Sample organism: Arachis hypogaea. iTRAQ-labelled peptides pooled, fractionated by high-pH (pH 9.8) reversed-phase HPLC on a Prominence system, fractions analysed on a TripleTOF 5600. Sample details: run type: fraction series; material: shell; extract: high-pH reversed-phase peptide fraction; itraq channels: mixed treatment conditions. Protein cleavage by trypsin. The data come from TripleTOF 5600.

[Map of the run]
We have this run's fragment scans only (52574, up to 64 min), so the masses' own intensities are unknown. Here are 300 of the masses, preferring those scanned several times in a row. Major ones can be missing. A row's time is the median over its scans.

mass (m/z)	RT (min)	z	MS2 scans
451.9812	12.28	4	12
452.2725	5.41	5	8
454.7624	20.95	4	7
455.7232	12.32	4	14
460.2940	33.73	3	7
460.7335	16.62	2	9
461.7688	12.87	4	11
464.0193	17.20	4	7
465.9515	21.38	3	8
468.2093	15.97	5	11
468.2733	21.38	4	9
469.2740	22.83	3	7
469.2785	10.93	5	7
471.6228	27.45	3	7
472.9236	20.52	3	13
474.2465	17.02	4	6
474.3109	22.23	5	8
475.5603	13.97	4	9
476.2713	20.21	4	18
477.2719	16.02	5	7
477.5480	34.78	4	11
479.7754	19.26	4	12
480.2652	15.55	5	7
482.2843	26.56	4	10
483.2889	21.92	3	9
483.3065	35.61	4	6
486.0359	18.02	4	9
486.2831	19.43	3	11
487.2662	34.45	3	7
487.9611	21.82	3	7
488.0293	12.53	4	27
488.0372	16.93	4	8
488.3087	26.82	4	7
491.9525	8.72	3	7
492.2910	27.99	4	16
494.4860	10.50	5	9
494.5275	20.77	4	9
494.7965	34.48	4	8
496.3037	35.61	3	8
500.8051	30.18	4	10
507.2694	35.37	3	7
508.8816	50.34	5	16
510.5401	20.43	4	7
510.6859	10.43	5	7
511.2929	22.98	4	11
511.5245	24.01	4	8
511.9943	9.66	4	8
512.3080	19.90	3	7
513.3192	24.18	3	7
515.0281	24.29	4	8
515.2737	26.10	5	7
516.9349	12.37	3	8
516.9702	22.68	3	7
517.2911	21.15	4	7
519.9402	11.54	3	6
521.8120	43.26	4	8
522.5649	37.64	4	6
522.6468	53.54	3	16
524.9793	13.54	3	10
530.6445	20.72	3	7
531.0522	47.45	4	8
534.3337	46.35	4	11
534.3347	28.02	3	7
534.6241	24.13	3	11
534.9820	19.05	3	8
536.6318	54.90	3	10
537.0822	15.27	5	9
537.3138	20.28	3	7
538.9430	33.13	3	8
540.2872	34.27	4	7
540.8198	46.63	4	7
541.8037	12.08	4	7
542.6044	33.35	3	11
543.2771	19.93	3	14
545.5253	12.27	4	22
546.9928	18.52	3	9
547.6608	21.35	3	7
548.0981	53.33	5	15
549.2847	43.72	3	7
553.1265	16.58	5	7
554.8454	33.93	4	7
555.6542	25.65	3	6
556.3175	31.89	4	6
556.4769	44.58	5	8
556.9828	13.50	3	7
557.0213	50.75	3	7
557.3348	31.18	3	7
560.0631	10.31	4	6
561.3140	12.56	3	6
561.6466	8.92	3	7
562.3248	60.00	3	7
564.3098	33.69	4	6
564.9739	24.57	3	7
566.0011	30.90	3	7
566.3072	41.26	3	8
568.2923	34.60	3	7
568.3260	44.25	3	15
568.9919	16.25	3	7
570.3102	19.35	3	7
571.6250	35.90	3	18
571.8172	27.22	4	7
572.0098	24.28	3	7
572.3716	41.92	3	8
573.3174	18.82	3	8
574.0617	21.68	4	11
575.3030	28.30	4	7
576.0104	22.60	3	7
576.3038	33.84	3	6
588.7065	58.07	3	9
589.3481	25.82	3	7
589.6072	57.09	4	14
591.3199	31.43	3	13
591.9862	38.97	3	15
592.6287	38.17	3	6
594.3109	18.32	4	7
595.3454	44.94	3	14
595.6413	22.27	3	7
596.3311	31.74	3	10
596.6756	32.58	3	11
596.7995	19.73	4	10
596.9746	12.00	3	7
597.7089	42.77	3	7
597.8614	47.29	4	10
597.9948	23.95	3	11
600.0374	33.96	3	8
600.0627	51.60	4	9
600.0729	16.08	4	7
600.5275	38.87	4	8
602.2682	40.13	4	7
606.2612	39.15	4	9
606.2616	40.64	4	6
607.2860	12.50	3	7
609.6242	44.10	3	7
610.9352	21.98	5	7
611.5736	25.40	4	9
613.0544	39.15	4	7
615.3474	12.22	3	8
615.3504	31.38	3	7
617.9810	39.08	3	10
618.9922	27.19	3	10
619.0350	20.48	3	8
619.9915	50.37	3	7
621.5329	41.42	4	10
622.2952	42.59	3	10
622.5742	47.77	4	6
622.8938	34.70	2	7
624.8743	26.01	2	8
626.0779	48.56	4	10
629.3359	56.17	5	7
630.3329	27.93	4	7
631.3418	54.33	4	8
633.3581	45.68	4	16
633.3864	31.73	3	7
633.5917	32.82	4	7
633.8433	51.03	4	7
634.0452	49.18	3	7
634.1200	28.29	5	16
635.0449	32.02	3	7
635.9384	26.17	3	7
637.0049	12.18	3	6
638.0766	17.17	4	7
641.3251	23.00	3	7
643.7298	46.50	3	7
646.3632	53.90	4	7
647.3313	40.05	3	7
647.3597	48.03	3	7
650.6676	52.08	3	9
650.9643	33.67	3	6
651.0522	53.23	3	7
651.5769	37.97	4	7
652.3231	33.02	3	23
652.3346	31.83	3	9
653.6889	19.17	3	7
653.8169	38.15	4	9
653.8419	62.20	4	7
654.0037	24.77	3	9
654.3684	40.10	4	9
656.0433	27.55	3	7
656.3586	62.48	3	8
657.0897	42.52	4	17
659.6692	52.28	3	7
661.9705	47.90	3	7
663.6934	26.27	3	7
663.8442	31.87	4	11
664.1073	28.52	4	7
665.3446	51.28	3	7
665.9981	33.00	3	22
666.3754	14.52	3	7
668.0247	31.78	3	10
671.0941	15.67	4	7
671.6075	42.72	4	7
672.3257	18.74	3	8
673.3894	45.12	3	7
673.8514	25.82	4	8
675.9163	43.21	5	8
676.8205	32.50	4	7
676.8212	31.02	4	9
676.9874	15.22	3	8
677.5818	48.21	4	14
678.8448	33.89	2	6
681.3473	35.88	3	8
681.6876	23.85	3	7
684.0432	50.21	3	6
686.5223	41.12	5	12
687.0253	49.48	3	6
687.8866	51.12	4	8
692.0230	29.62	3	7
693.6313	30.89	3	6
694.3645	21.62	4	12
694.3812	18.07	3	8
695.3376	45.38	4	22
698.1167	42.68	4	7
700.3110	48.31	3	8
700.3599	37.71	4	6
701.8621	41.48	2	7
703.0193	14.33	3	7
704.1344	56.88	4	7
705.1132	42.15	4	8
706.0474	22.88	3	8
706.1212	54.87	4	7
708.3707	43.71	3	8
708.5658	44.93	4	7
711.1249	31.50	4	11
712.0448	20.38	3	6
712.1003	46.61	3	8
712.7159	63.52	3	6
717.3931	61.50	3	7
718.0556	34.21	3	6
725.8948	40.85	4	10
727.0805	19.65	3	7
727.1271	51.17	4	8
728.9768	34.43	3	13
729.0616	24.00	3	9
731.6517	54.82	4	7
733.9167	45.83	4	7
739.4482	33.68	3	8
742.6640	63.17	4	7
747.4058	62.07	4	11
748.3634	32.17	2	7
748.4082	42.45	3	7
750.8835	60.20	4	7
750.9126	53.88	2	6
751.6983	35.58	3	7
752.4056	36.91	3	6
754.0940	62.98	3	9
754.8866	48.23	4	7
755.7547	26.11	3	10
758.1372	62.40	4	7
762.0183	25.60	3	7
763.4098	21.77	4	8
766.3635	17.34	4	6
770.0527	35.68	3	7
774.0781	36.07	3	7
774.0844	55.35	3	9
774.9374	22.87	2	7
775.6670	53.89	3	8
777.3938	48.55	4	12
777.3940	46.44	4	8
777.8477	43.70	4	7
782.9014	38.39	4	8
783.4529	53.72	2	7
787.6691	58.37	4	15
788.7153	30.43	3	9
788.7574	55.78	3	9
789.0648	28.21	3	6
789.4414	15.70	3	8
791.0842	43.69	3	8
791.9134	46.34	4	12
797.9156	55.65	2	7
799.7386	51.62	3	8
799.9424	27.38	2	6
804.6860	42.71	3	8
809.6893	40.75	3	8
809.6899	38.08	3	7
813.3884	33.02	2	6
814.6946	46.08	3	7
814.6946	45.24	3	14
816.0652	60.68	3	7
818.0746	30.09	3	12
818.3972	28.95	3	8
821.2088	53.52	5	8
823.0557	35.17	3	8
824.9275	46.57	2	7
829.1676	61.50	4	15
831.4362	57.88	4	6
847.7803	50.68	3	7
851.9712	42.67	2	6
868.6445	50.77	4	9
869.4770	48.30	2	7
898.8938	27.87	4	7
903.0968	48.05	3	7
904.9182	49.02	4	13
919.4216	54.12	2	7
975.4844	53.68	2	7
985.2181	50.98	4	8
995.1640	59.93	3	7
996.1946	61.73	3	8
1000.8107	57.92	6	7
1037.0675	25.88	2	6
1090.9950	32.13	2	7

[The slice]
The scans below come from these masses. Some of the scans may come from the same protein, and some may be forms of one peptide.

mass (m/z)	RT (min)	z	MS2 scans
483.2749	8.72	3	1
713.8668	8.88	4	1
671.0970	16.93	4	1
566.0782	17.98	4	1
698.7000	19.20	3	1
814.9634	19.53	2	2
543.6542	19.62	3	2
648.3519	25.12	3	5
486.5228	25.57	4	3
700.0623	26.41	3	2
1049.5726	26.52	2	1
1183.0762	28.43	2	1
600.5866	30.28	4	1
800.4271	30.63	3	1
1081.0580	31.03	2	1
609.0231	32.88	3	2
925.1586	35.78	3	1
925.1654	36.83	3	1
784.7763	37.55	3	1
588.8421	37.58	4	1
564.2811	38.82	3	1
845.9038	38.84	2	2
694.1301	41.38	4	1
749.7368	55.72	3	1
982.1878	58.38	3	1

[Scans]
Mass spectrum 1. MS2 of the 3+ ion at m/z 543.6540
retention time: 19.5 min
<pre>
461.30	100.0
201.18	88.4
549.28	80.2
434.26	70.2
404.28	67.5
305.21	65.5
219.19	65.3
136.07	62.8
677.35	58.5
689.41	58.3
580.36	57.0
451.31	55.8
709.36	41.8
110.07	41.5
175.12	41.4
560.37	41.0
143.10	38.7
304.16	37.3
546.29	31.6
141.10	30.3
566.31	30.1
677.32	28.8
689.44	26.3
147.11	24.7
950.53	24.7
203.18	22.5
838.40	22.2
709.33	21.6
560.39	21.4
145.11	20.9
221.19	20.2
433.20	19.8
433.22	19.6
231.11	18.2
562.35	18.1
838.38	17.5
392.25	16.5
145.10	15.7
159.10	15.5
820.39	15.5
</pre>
Top candidate: (itraq8)-VGVEFNVEK(itraq8), very high
Fragment assignments:
b1 404.28
y1 451.31
b2 461.30
b3 560.37
y2-H2O 562.35
y2 580.36
b4 689.41
b6 950.53

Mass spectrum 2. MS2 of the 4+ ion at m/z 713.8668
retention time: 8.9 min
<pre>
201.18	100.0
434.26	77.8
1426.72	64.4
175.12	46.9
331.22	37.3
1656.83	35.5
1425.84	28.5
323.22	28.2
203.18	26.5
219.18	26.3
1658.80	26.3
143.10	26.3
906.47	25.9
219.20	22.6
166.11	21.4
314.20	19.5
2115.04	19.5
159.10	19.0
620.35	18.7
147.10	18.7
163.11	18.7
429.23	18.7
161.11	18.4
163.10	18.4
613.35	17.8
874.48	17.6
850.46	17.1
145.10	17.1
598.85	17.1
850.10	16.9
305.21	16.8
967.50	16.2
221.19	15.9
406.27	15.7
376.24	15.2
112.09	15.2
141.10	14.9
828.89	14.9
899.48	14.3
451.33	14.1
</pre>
Top candidate: (itraq8)-EWGSK(itraq8)PGSGGAASAQNEAIDRR, low
Fragment assignments:
R-NH3 immonium 112.09
y2++ 166.11
y1 175.12
whole tag 305.21
y2-NH3 314.20
y2 331.22
b1 434.26
b5++ 598.85
y5-NH3 613.35
y17++ 828.89
precursor++ 1426.72
y17 1656.83

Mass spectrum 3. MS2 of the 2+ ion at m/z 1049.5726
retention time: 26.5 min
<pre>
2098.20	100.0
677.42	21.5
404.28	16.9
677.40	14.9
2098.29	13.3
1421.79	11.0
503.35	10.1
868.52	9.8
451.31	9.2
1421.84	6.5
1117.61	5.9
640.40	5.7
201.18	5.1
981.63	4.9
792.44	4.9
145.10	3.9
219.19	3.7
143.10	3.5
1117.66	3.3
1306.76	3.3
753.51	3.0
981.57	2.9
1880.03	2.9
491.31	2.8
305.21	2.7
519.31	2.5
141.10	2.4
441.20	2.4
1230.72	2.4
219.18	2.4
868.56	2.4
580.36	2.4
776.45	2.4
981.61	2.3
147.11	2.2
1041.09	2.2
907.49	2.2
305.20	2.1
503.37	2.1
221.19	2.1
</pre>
Top candidate: (itraq8)-VVHLDLPIDDPEK(itraq8), very high
Fragment assignments:
whole tag 305.21
b1 404.28
y1 451.31
b6++ 491.31
b2 503.35
y2 580.36
b3 640.40
y3 677.42
y4 792.44
b5 868.52
b6 981.61
precursor-NH3++ 1041.09
y7 1117.61
b9 1306.76
b10 1421.79
precursor 2098.20

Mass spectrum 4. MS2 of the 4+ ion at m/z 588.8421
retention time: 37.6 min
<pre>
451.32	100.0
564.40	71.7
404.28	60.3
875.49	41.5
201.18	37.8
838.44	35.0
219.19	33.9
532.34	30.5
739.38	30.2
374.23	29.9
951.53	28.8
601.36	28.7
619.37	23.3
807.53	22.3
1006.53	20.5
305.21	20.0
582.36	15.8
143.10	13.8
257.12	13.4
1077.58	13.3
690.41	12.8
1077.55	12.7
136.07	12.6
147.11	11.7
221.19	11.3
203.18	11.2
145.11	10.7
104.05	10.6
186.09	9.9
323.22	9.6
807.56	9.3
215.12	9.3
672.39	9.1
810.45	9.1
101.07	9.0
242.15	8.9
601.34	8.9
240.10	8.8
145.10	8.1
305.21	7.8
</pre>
Top candidate: (itraq8)-VQSAGQMALQQVGSVIK(itraq8), very high
Fragment assignments:
M immonium 104.05
int(QQ) 257.12
b1 404.28
y1 451.32
b2 532.34
y2 564.40
b3-H2O 601.36
b3 619.37
b4-H2O 672.39
b4 690.41
y5 807.53
b6 875.49
b7 1006.53
b8 1077.58

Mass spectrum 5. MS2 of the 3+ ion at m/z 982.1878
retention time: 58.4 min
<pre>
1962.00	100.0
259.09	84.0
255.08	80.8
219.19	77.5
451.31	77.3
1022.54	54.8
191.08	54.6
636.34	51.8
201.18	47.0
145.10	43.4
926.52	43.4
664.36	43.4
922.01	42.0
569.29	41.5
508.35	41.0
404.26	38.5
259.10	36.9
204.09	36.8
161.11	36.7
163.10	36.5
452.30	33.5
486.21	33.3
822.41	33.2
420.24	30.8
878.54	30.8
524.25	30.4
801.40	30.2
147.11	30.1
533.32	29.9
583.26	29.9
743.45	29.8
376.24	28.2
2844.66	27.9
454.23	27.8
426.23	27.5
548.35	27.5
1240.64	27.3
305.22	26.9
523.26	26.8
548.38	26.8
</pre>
Top candidate: no confident match

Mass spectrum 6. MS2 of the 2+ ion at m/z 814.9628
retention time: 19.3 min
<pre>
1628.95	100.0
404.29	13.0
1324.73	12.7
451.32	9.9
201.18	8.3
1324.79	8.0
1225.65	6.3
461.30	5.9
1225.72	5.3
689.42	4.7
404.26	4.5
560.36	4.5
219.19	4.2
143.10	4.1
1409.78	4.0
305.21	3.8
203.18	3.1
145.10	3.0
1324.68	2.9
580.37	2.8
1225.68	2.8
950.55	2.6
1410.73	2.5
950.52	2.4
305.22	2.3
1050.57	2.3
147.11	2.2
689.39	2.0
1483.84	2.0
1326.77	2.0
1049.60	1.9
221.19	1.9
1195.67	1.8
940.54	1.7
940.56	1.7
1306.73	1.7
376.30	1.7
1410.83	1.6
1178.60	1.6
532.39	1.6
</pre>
Same neutral mass as scan 1, in a different charge state and at about the same time. Recurring here: scan 1's b1, b2, b3, b4, b6, y1 and y2.
Top candidate: (itraq8)-VGVEFNVEK(itraq8), very high
Fragment assignments:
b1 404.29
y1 451.32
b2 461.30
a3 532.39
b3 560.36
y2 580.37
b4 689.42
y5 940.54
b6 950.52
b7 1049.60
y8 1225.68
precursor 1628.95

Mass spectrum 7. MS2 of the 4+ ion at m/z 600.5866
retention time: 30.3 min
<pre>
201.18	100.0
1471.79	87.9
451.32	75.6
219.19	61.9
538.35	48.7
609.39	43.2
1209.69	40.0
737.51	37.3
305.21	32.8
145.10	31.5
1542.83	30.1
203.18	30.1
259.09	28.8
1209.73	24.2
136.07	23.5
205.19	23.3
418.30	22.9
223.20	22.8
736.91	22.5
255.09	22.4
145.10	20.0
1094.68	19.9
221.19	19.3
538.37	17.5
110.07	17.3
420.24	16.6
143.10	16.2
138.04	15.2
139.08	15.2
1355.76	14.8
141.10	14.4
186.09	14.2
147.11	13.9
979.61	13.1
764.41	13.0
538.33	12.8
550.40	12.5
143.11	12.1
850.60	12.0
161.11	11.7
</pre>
Top candidate: (itraq8)-K(itraq8)LEDDFDAFTASK(itraq8), very high
Fragment assignments:
whole tag 305.21
y1 451.32
y2 538.35
y3 609.39
b1 737.51
b2 850.60
b4 1094.68
b5 1209.69
b7 1471.79
b8 1542.83

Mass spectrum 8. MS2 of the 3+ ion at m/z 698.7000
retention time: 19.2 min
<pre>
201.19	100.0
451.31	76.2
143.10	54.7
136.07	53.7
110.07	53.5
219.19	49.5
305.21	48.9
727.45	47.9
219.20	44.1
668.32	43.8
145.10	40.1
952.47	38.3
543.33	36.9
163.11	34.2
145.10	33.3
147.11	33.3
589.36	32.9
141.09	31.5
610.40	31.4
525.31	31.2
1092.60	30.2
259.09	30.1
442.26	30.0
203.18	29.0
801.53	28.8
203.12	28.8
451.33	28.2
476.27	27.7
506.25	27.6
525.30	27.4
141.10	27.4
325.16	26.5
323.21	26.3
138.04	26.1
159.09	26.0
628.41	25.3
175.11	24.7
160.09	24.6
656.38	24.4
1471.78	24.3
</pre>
Top candidate: (itraq8)-HTIAVTQSGNLYSWGR, high
Fragment assignments:
H immonium 110.07
Y immonium 136.07
W immonium 159.09
whole tag 305.21
b2-H2O 525.31
b2 543.33
a3 628.41
y5 668.32
b4 727.45
y8 952.47

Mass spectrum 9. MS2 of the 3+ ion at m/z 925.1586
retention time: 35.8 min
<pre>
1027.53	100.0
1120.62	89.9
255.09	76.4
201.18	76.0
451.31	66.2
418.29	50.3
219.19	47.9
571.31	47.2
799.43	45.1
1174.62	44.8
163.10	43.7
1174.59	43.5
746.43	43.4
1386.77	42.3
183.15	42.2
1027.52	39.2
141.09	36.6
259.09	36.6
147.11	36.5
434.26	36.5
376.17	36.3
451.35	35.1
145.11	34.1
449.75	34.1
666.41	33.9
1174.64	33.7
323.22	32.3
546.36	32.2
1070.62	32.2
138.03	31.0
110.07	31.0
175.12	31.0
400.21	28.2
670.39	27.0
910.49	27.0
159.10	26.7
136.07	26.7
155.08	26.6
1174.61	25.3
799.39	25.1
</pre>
Top candidate: (itraq8)-EHVEVEFIVGPIPIEDGTGK(itraq8), very high
Fragment assignments:
H immonium 110.07
b4++ 400.21
b1 434.26
b5++ 449.75
y1 451.31
b2 571.31
y4 666.41
b3 670.39
b4 799.43
y6 910.49
b6 1027.53
y8 1120.62
b7 1174.61
b9 1386.77

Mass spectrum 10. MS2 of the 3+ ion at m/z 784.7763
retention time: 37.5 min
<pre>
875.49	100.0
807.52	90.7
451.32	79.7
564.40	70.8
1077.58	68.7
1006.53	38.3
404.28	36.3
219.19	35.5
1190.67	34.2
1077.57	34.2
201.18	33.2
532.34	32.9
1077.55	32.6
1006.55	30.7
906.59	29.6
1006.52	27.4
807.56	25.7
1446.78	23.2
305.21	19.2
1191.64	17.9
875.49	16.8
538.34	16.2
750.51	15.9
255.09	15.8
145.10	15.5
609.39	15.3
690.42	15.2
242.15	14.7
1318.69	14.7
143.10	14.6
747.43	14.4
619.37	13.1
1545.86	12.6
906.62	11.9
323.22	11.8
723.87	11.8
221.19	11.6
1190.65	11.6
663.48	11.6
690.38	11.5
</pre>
The same neutral mass as scan 4, in a different charge state and at about the same time. Recurring here: that scan's b3, b4, b6, b7, b8, y1, y2 and y5.
Top candidate: (itraq8)-VQSAGQMALQQVGSVIK(itraq8), very high
Fragment assignments:
int(LQ) 242.15
b1 404.28
y1 451.32
b2 532.34
y2 564.40
b3 619.37
y3 663.48
b4 690.42
b5 747.43
y4 750.51
y5 807.52
b6 875.49
y6 906.59
b7 1006.53
b8 1077.57
b9 1190.65
b10 1318.69
b11 1446.78
b12 1545.86

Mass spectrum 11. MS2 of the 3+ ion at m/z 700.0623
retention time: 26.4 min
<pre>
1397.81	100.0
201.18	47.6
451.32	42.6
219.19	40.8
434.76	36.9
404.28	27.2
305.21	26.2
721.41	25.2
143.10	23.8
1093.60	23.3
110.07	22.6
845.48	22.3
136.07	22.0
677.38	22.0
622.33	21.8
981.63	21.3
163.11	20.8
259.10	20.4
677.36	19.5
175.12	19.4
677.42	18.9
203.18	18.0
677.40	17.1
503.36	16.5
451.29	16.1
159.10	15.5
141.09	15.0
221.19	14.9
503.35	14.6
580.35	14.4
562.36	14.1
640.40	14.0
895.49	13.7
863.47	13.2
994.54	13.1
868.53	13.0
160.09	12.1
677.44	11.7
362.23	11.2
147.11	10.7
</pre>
The same neutral mass as scan 3, at another charge and at about the same time. Recurring here: that scan's b1, b2, b3, b5, y1, y2 and y3.
Top candidate: (itraq8)-VVHLDLPIDDPEK(itraq8), very high
Fragment assignments:
H immonium 110.07
b1 404.28
b5++ 434.76
y1 451.32
b2 503.35
y2-H2O 562.36
y2 580.35
b3 640.40
y3 677.42
b5 868.53

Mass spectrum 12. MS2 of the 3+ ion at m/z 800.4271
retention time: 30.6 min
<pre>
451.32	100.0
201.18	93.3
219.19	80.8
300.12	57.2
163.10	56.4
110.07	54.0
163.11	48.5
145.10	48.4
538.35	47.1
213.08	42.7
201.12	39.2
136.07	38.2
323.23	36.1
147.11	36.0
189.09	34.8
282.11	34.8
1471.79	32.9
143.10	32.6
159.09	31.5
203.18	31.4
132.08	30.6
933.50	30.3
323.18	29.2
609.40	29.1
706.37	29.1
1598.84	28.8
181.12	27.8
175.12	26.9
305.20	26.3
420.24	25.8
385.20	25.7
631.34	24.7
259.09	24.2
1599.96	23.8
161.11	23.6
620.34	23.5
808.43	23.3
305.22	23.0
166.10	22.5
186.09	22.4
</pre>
Same neutral mass as scan 7, in a different charge state and at about the same time. The peaks in common include scan 7's b7, y1 and y2.
Top candidate: (itraq8)-K(itraq8)LEDDFDAFTASK(itraq8), high
Fragment assignments:
y5-H2O++ 420.24
y1 451.32
y2 538.35
b7 1471.79

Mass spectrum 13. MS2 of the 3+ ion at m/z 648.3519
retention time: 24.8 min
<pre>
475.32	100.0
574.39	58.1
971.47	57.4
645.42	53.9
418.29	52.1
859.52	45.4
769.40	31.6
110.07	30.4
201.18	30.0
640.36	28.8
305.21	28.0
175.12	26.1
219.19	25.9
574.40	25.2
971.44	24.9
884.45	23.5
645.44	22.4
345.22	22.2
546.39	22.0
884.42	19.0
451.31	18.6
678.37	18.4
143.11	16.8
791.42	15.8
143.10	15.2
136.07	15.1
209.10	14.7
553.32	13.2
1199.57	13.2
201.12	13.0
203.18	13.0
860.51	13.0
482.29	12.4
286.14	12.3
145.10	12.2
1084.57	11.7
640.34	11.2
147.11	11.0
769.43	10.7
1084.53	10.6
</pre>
Top candidate: (itraq8)-IGVAVDLSDESAHAVR, very high
Fragment assignments:
H immonium 110.07
y1 175.12
int(AH) 209.10
int(AVD) 286.14
whole tag 305.21
y3 345.22
b1 418.29
b2 475.32
a3 546.39
y5 553.32
b3 574.39
y6 640.36
b4 645.42
y7 769.40
b6 859.52
y8 884.42
y9 971.44
y10 1084.53
y11 1199.57

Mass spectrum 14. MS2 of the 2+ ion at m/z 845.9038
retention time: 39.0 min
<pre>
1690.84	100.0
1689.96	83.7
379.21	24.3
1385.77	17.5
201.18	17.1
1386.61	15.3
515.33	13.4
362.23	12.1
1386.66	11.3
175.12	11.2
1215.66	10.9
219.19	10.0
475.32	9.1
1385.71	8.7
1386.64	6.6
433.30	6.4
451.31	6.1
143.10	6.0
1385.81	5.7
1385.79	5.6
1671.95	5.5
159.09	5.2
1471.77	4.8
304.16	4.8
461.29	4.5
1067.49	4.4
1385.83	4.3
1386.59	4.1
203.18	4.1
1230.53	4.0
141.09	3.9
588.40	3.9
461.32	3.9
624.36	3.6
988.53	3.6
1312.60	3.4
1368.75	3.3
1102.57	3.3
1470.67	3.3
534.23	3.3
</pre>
Top candidate: (itraq8)-GVYSWGWGDFGR, high
Fragment assignments:
W immonium 159.09
y1 175.12
b1 362.23
y3 379.21
a2 433.30
y9++ 534.23
b3 624.36
y9 1067.49
y10 1230.53
y11-NH3 1312.60

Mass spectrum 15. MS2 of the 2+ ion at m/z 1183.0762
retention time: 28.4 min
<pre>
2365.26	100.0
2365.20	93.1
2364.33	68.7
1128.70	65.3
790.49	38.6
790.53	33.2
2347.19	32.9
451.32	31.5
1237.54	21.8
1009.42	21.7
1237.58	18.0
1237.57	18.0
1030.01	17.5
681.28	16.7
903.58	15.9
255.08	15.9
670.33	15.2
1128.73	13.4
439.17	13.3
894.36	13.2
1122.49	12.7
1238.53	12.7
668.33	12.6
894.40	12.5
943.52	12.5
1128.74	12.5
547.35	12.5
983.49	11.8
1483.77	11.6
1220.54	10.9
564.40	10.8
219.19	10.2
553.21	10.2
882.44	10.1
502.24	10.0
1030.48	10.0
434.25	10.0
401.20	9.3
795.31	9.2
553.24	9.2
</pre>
Top candidate: (ac)-MQHNQNVDIDPQLPEIK(itraq8), very high
Fragment assignments:
b3 439.17
y1 451.32
b4 553.21
b9-NH3++ 553.24
y2 564.40
b5 681.28
y4 790.49
b6 795.31
b7 894.40
y5 903.58
b8 1009.42
b9 1122.49
y7 1128.70
b10 1237.54

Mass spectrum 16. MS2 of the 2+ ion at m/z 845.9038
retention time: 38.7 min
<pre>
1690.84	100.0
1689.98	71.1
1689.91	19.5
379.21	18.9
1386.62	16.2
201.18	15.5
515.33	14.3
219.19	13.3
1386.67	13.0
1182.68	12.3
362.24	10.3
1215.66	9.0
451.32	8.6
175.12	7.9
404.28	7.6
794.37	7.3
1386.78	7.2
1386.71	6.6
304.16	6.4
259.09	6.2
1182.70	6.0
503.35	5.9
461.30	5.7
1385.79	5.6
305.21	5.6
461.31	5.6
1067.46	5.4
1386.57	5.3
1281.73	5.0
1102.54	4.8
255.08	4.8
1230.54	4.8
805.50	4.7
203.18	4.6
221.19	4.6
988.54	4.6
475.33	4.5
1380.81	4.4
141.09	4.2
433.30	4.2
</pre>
The same precursor as scan 14 and at about the same time. Recurring here: scan 14's b1, y1, y3 and y10.
Top candidate: (itraq8)-GVYSWGWGDFGR, high
Fragment assignments:
y1 175.12
b1 362.24
y3 379.21
a2 433.30
b2 461.30
y7 794.37
y9 1067.46
y10 1230.54

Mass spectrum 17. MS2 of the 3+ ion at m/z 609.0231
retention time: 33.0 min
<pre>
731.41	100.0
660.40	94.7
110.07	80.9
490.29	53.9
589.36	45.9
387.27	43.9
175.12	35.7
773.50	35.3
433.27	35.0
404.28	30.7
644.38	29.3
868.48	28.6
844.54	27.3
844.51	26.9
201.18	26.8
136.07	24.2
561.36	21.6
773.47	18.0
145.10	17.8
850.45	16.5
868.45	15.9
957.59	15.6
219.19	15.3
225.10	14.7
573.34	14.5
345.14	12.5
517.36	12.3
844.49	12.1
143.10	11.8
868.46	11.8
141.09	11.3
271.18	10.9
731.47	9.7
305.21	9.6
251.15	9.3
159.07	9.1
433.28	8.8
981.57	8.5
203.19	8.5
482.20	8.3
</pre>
Top candidate: (itraq8)-QGVALALHSAADVLR, very high
Fragment assignments:
H immonium 110.07
y1 175.12
int(HS) 225.10
int(LH) 251.15
y2-NH3 271.18
int(SAAD) 345.14
y3 387.27
b1 433.27
b2 490.29
a3 561.36
y5 573.34
b3 589.36
y6 644.38
b4 660.40
y7 731.41
b5 773.47
b6 844.51
y8-H2O 850.45
y8 868.46
b7 957.59

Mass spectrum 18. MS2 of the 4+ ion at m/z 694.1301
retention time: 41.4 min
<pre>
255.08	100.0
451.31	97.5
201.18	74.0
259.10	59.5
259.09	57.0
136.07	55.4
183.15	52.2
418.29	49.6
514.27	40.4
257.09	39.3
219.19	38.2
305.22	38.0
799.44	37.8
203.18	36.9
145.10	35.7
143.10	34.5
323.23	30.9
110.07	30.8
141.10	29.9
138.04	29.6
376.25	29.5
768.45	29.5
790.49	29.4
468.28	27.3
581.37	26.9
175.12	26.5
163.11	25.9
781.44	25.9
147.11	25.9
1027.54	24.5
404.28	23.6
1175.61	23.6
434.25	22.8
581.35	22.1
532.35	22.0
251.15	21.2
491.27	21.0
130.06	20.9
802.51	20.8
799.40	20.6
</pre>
The same neutral mass as scan 9, in a different charge state, but 6 min later. The peaks in common include that scan's b1, b4, b6 and y1.
Top candidate: (itraq8)-EHVEVEFIVGPIPIEDGTGK(itraq8), high
Fragment assignments:
H immonium 110.07
b1 434.25
y1 451.31
b6++ 514.27
y5 781.44
b4 799.44
b6 1027.54

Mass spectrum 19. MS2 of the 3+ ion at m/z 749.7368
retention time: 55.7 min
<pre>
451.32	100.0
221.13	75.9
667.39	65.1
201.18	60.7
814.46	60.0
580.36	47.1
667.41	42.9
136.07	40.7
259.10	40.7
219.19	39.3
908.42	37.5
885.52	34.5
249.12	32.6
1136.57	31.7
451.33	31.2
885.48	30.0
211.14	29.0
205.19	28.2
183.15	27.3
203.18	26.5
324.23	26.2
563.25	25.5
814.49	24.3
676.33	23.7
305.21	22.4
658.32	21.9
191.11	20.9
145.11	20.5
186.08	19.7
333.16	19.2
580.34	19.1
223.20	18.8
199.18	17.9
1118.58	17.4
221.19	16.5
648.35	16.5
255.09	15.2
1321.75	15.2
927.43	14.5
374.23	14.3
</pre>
Top candidate: TFGQEIYSPLLLAFSEK(itraq8), very high
Fragment assignments:
Y immonium 136.07
int(PL-CO) 183.15
int(GQ) 186.08
int(PL) 211.14
a2 221.13
b2 249.12
y1 451.32
b5 563.25
y2 580.36
b6-H2O 658.32
y3 667.39
b6 676.33
y4 814.46
y5 885.48
b8-H2O 908.42
b10 1136.57

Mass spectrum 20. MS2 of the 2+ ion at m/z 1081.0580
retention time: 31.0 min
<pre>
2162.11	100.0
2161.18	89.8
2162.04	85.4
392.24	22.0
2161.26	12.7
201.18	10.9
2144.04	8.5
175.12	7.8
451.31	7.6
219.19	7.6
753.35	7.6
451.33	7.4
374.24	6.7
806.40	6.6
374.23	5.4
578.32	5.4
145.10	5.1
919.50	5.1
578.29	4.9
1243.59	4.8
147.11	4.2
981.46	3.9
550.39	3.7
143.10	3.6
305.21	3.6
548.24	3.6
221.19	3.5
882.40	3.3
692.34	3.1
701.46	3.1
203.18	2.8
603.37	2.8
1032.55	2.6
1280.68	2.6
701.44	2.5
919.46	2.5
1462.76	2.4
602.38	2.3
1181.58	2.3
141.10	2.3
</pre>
Top candidate: (itraq8)-SPIVSDEAFETMVK(itraq8), high
Fragment assignments:
y1 451.33
y2 550.39
b3 602.38
b4 701.46
b7 1032.55
b11-H2O 1462.76
precursor 2161.18

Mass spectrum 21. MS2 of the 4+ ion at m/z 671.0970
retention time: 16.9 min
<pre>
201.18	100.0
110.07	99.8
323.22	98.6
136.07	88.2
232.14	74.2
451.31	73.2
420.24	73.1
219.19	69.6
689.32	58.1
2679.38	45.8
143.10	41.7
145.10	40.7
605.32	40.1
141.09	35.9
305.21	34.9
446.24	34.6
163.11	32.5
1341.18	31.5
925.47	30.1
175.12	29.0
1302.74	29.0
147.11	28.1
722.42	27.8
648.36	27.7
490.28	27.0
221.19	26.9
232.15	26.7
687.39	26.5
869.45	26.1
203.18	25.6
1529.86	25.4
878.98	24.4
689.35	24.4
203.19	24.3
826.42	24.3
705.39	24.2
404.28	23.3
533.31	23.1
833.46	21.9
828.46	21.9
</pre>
Top candidate: (itraq8)-N(deam)ANLNN(deam)GFSAAGPSELRPNK(itraq8), very low / (itraq8)-N(deam)ANLNNGFSAAGPSELRPN(deam)K(itraq8), very low / (itraq8)-N(deam)ANLN(deam)NGFSAAGPSELRPNK(itraq8), very low / (itraq8)-NAN(deam)LNN(deam)GFSAAGPSELRPNK(itraq8), very low
Fragment assignments under the best match:
whole tag 305.21
b1 420.24
y1 451.31
b3 605.32
y11++ 722.42

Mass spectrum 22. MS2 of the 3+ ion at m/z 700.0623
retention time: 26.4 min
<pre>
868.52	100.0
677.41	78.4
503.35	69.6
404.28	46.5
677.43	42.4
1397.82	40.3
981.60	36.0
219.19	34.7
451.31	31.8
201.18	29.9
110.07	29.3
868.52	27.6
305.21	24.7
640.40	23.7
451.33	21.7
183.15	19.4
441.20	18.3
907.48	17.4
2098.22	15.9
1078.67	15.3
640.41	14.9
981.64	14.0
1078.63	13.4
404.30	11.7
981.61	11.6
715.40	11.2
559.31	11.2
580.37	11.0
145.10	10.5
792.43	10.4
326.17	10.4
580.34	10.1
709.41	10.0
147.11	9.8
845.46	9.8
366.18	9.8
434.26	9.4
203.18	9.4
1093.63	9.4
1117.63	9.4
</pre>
Same precursor as scan 11 and at about the same time. Recurring here: that scan's b1, b2, b3, b5, y1 and y3.
Top candidate: (itraq8)-VVHLDLPIDDPEK(itraq8), very high
Fragment assignments:
H immonium 110.07
whole tag 305.21
int(DLP) 326.17
int(HLD) 366.18
b1 404.28
int(PIDD) 441.20
y1 451.31
b2 503.35
y7++ 559.31
y2 580.37
b3 640.41
y3 677.41
y4 792.43
b5 868.52
y5 907.48
b6 981.60
b7 1078.67
y7 1117.63

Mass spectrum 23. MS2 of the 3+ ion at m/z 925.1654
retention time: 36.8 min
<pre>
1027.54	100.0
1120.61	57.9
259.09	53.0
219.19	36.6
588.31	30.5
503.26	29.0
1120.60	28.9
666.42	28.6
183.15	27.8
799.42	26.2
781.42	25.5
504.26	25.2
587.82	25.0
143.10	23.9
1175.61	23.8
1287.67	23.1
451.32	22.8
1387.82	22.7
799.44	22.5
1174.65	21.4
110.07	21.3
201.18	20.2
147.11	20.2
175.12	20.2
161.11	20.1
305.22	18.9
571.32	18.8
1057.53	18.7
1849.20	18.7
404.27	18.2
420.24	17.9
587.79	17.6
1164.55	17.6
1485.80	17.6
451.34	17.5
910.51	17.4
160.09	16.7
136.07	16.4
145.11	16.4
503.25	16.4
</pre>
The same neutral mass as scan 18, in a different charge state, but 5 min earlier. Shared peaks include scan 18's b6, y1 and y5.
Top candidate: (itraq8)-EHVEVEFIVGPIPIEDGTGK(itraq8), high
Fragment assignments:
H immonium 110.07
whole tag 305.22
y1 451.32
b2 571.32
y4 666.42
y5 781.42
b4 799.42
b6 1027.54
y8 1120.61
b8 1287.67

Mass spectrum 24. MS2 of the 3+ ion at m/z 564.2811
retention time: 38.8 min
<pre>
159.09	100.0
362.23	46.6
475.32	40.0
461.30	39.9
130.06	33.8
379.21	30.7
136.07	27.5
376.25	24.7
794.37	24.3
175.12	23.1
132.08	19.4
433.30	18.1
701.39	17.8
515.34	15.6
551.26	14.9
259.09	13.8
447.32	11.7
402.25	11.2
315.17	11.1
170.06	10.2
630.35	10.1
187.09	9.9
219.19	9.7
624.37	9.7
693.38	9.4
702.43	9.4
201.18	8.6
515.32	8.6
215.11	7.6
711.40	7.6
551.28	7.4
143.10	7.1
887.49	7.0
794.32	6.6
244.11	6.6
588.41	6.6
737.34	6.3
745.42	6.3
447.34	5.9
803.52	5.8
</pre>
Same neutral mass as scan 14, at another charge and at about the same time. Shared peaks include scan 14's b1, b3, y1 and y3.
Top candidate: (itraq8)-GVYSWGWGDFGR, very high
Fragment assignments:
Y immonium 136.07
W immonium 159.09
y1 175.12
y2-NH3 215.11
b1 362.23
y3 379.21
a2 433.30
b2 461.30
y5 551.26
b3 624.37
b4-H2O 693.38
b4 711.40
y6 737.34
y7 794.37

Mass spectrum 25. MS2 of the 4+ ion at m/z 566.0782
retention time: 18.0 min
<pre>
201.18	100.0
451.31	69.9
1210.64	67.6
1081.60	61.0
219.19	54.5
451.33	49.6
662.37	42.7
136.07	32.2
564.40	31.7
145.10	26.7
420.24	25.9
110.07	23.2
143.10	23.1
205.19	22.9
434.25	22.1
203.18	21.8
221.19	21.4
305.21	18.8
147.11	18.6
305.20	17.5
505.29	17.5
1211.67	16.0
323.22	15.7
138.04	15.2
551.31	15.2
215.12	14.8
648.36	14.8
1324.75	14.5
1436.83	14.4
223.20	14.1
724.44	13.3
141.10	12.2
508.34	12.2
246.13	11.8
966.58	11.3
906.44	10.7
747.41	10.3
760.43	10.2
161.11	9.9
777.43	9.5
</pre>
Top candidate: (itraq8)-DNK(itraq8)DELLTC(cam)IK(itraq8), very high
Fragment assignments:
b1 420.24
y2 564.40
y8++ 648.36
b6++ 662.37
y3 724.44
b8-H2O++ 760.43
b3 966.58
b4 1081.60
b5 1210.64
b7 1436.83

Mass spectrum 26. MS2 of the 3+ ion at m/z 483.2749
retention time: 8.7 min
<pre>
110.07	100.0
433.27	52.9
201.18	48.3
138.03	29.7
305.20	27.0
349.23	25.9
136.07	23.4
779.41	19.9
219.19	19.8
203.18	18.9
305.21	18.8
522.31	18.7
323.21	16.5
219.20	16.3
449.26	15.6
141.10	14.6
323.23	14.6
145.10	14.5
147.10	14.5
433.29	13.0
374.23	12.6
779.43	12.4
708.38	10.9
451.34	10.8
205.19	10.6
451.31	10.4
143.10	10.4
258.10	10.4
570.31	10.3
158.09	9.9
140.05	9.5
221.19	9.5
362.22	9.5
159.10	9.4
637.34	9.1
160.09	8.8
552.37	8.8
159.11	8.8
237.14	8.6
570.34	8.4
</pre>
Top candidate: (itraq8)-QHVAADYALR, very high
Fragment assignments:
H immonium 110.07
Y immonium 136.07
y1-NH3 158.09
b1 433.27
y4 522.31
b2 570.34
y5 637.34
y6 708.38
y7 779.41

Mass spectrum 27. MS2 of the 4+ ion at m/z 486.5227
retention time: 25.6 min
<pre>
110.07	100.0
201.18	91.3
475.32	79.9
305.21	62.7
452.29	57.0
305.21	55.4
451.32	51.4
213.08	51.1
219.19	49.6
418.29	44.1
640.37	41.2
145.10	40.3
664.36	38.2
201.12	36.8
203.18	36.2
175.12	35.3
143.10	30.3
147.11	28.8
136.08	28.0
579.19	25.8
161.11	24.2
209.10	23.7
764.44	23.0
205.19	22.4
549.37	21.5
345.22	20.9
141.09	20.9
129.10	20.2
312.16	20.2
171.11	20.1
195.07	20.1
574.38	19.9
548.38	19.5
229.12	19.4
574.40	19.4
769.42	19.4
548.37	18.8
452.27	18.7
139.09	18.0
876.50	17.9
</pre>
The same neutral mass as scan 13, at another charge. Recurring here: that scan's b1, b2, b3, y1 and y3.
Top candidate: (itraq8)-IGVAVDLSDESAHAVR, high
Fragment assignments:
H immonium 110.07
y1 175.12
whole tag 305.21
y6-NH3++ 312.16
y3 345.22
b1 418.29
b2 475.32
b3 574.38

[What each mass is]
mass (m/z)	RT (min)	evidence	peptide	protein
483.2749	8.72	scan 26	(itraq8)-QHVAADYALR	a variant or close relative of Alpha-mannosidase (A0A445CTA4)
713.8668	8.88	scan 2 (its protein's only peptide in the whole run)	(itraq8)-EWGSK(itraq8)PGSGGAASAQNEAIDRR (uncertain)	Matrin-type domain-containing protein (A0A445B220), if the peptide is right (rests on one peptide)
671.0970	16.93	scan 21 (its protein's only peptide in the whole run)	(itraq8)-N(deam)ANLNN(deam)GFSAAGPSELRPNK(itraq8) (only a guess)	XS domain-containing protein (A0A445BFL8), if the peptide is right (rests on one peptide)
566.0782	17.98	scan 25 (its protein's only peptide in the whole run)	(itraq8)-DNK(itraq8)DELLTC(cam)IK(itraq8)	MD-2-related lipid-recognition domain-containing protein (A0A445E1E3) (rests on one peptide)
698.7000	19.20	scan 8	(itraq8)-HTIAVTQSGNLYSWGR	RCC1-like domain-containing protein (A0A445DSS3)
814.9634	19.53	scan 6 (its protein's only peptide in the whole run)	(itraq8)-VGVEFNVEK(itraq8)	beta-galactosidase (A0A444Y0S2) (rests on one peptide)
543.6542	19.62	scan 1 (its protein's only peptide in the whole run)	(itraq8)-VGVEFNVEK(itraq8)	beta-galactosidase (A0A444Y0S2) (rests on one peptide)
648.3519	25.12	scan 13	(itraq8)-IGVAVDLSDESAHAVR	UspA domain-containing protein (A0A444Y4T5)
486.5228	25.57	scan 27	(itraq8)-IGVAVDLSDESAHAVR	UspA domain-containing protein (A0A444Y4T5)
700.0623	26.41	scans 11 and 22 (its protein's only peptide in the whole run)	(itraq8)-VVHLDLPIDDPEK(itraq8)	N-acetyltransferase domain-containing protein (A0A445B8S4) (rests on one peptide)
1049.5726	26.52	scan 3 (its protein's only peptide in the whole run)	(itraq8)-VVHLDLPIDDPEK(itraq8)	N-acetyltransferase domain-containing protein (A0A445B8S4) (rests on one peptide)
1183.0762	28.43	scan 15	(ac)-MQHNQNVDIDPQLPEIK(itraq8)	UspA domain-containing protein (A0A444Y4T5)
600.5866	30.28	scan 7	(itraq8)-K(itraq8)LEDDFDAFTASK(itraq8)	UspA domain-containing protein (A0A444Y4T5)
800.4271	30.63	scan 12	(itraq8)-K(itraq8)LEDDFDAFTASK(itraq8)	UspA domain-containing protein (A0A444Y4T5)
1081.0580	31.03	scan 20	(itraq8)-SPIVSDEAFETMVK(itraq8)	TOG domain-containing protein (A0A445CP60)
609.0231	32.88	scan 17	(itraq8)-QGVALALHSAADVLR	TOG domain-containing protein (A0A445CP60)
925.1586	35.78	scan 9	(itraq8)-EHVEVEFIVGPIPIEDGTGK(itraq8)	Alpha-mannosidase (A0A445CTA4)
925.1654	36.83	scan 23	(itraq8)-EHVEVEFIVGPIPIEDGTGK(itraq8)	Alpha-mannosidase (A0A445CTA4)
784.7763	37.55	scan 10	(itraq8)-VQSAGQMALQQVGSVIK(itraq8)	TOG domain-containing protein (A0A445CP60)
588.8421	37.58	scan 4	(itraq8)-VQSAGQMALQQVGSVIK(itraq8)	TOG domain-containing protein (A0A445CP60)
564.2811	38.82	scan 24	(itraq8)-GVYSWGWGDFGR	RCC1-like domain-containing protein (A0A445DSS3)
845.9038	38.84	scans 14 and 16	(itraq8)-GVYSWGWGDFGR	RCC1-like domain-containing protein (A0A445DSS3)
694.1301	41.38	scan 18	(itraq8)-EHVEVEFIVGPIPIEDGTGK(itraq8)	Alpha-mannosidase (A0A445CTA4)
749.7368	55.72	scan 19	TFGQEIYSPLLLAFSEK(itraq8)	Alpha-mannosidase (A0A445CTA4)
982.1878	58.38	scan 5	unlabelled	-

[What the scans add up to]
- Scans 4, 10, 17 and 20: 3 peptides of TOG domain-containing protein (Ahy_A06g027591, A0A445CP60). These scans cover residues 929-942, 1227-1241 and 1548-1564 of its 2713 residues.
- Scans 7, 12, 13, 15 and 27: 3 peptides of UspA domain-containing protein (Ahy_B08g092864, A0A444Y4T5). These scans cover residues 1-17, 40-55 and 115-127 of its 249 residues.
- Scans 8, 14, 16 and 24: 2 peptides of RCC1-like domain-containing protein (Ahy_A03g012201, A0A445DSS3). These scans cover residues 83-94 and 333-348 of its 439 residues.
- Scans 9, 18, 19, 23 and 26: 3 peptides of Alpha-mannosidase (Ahy_A06g029474, A0A445CTA4) or of its close relatives.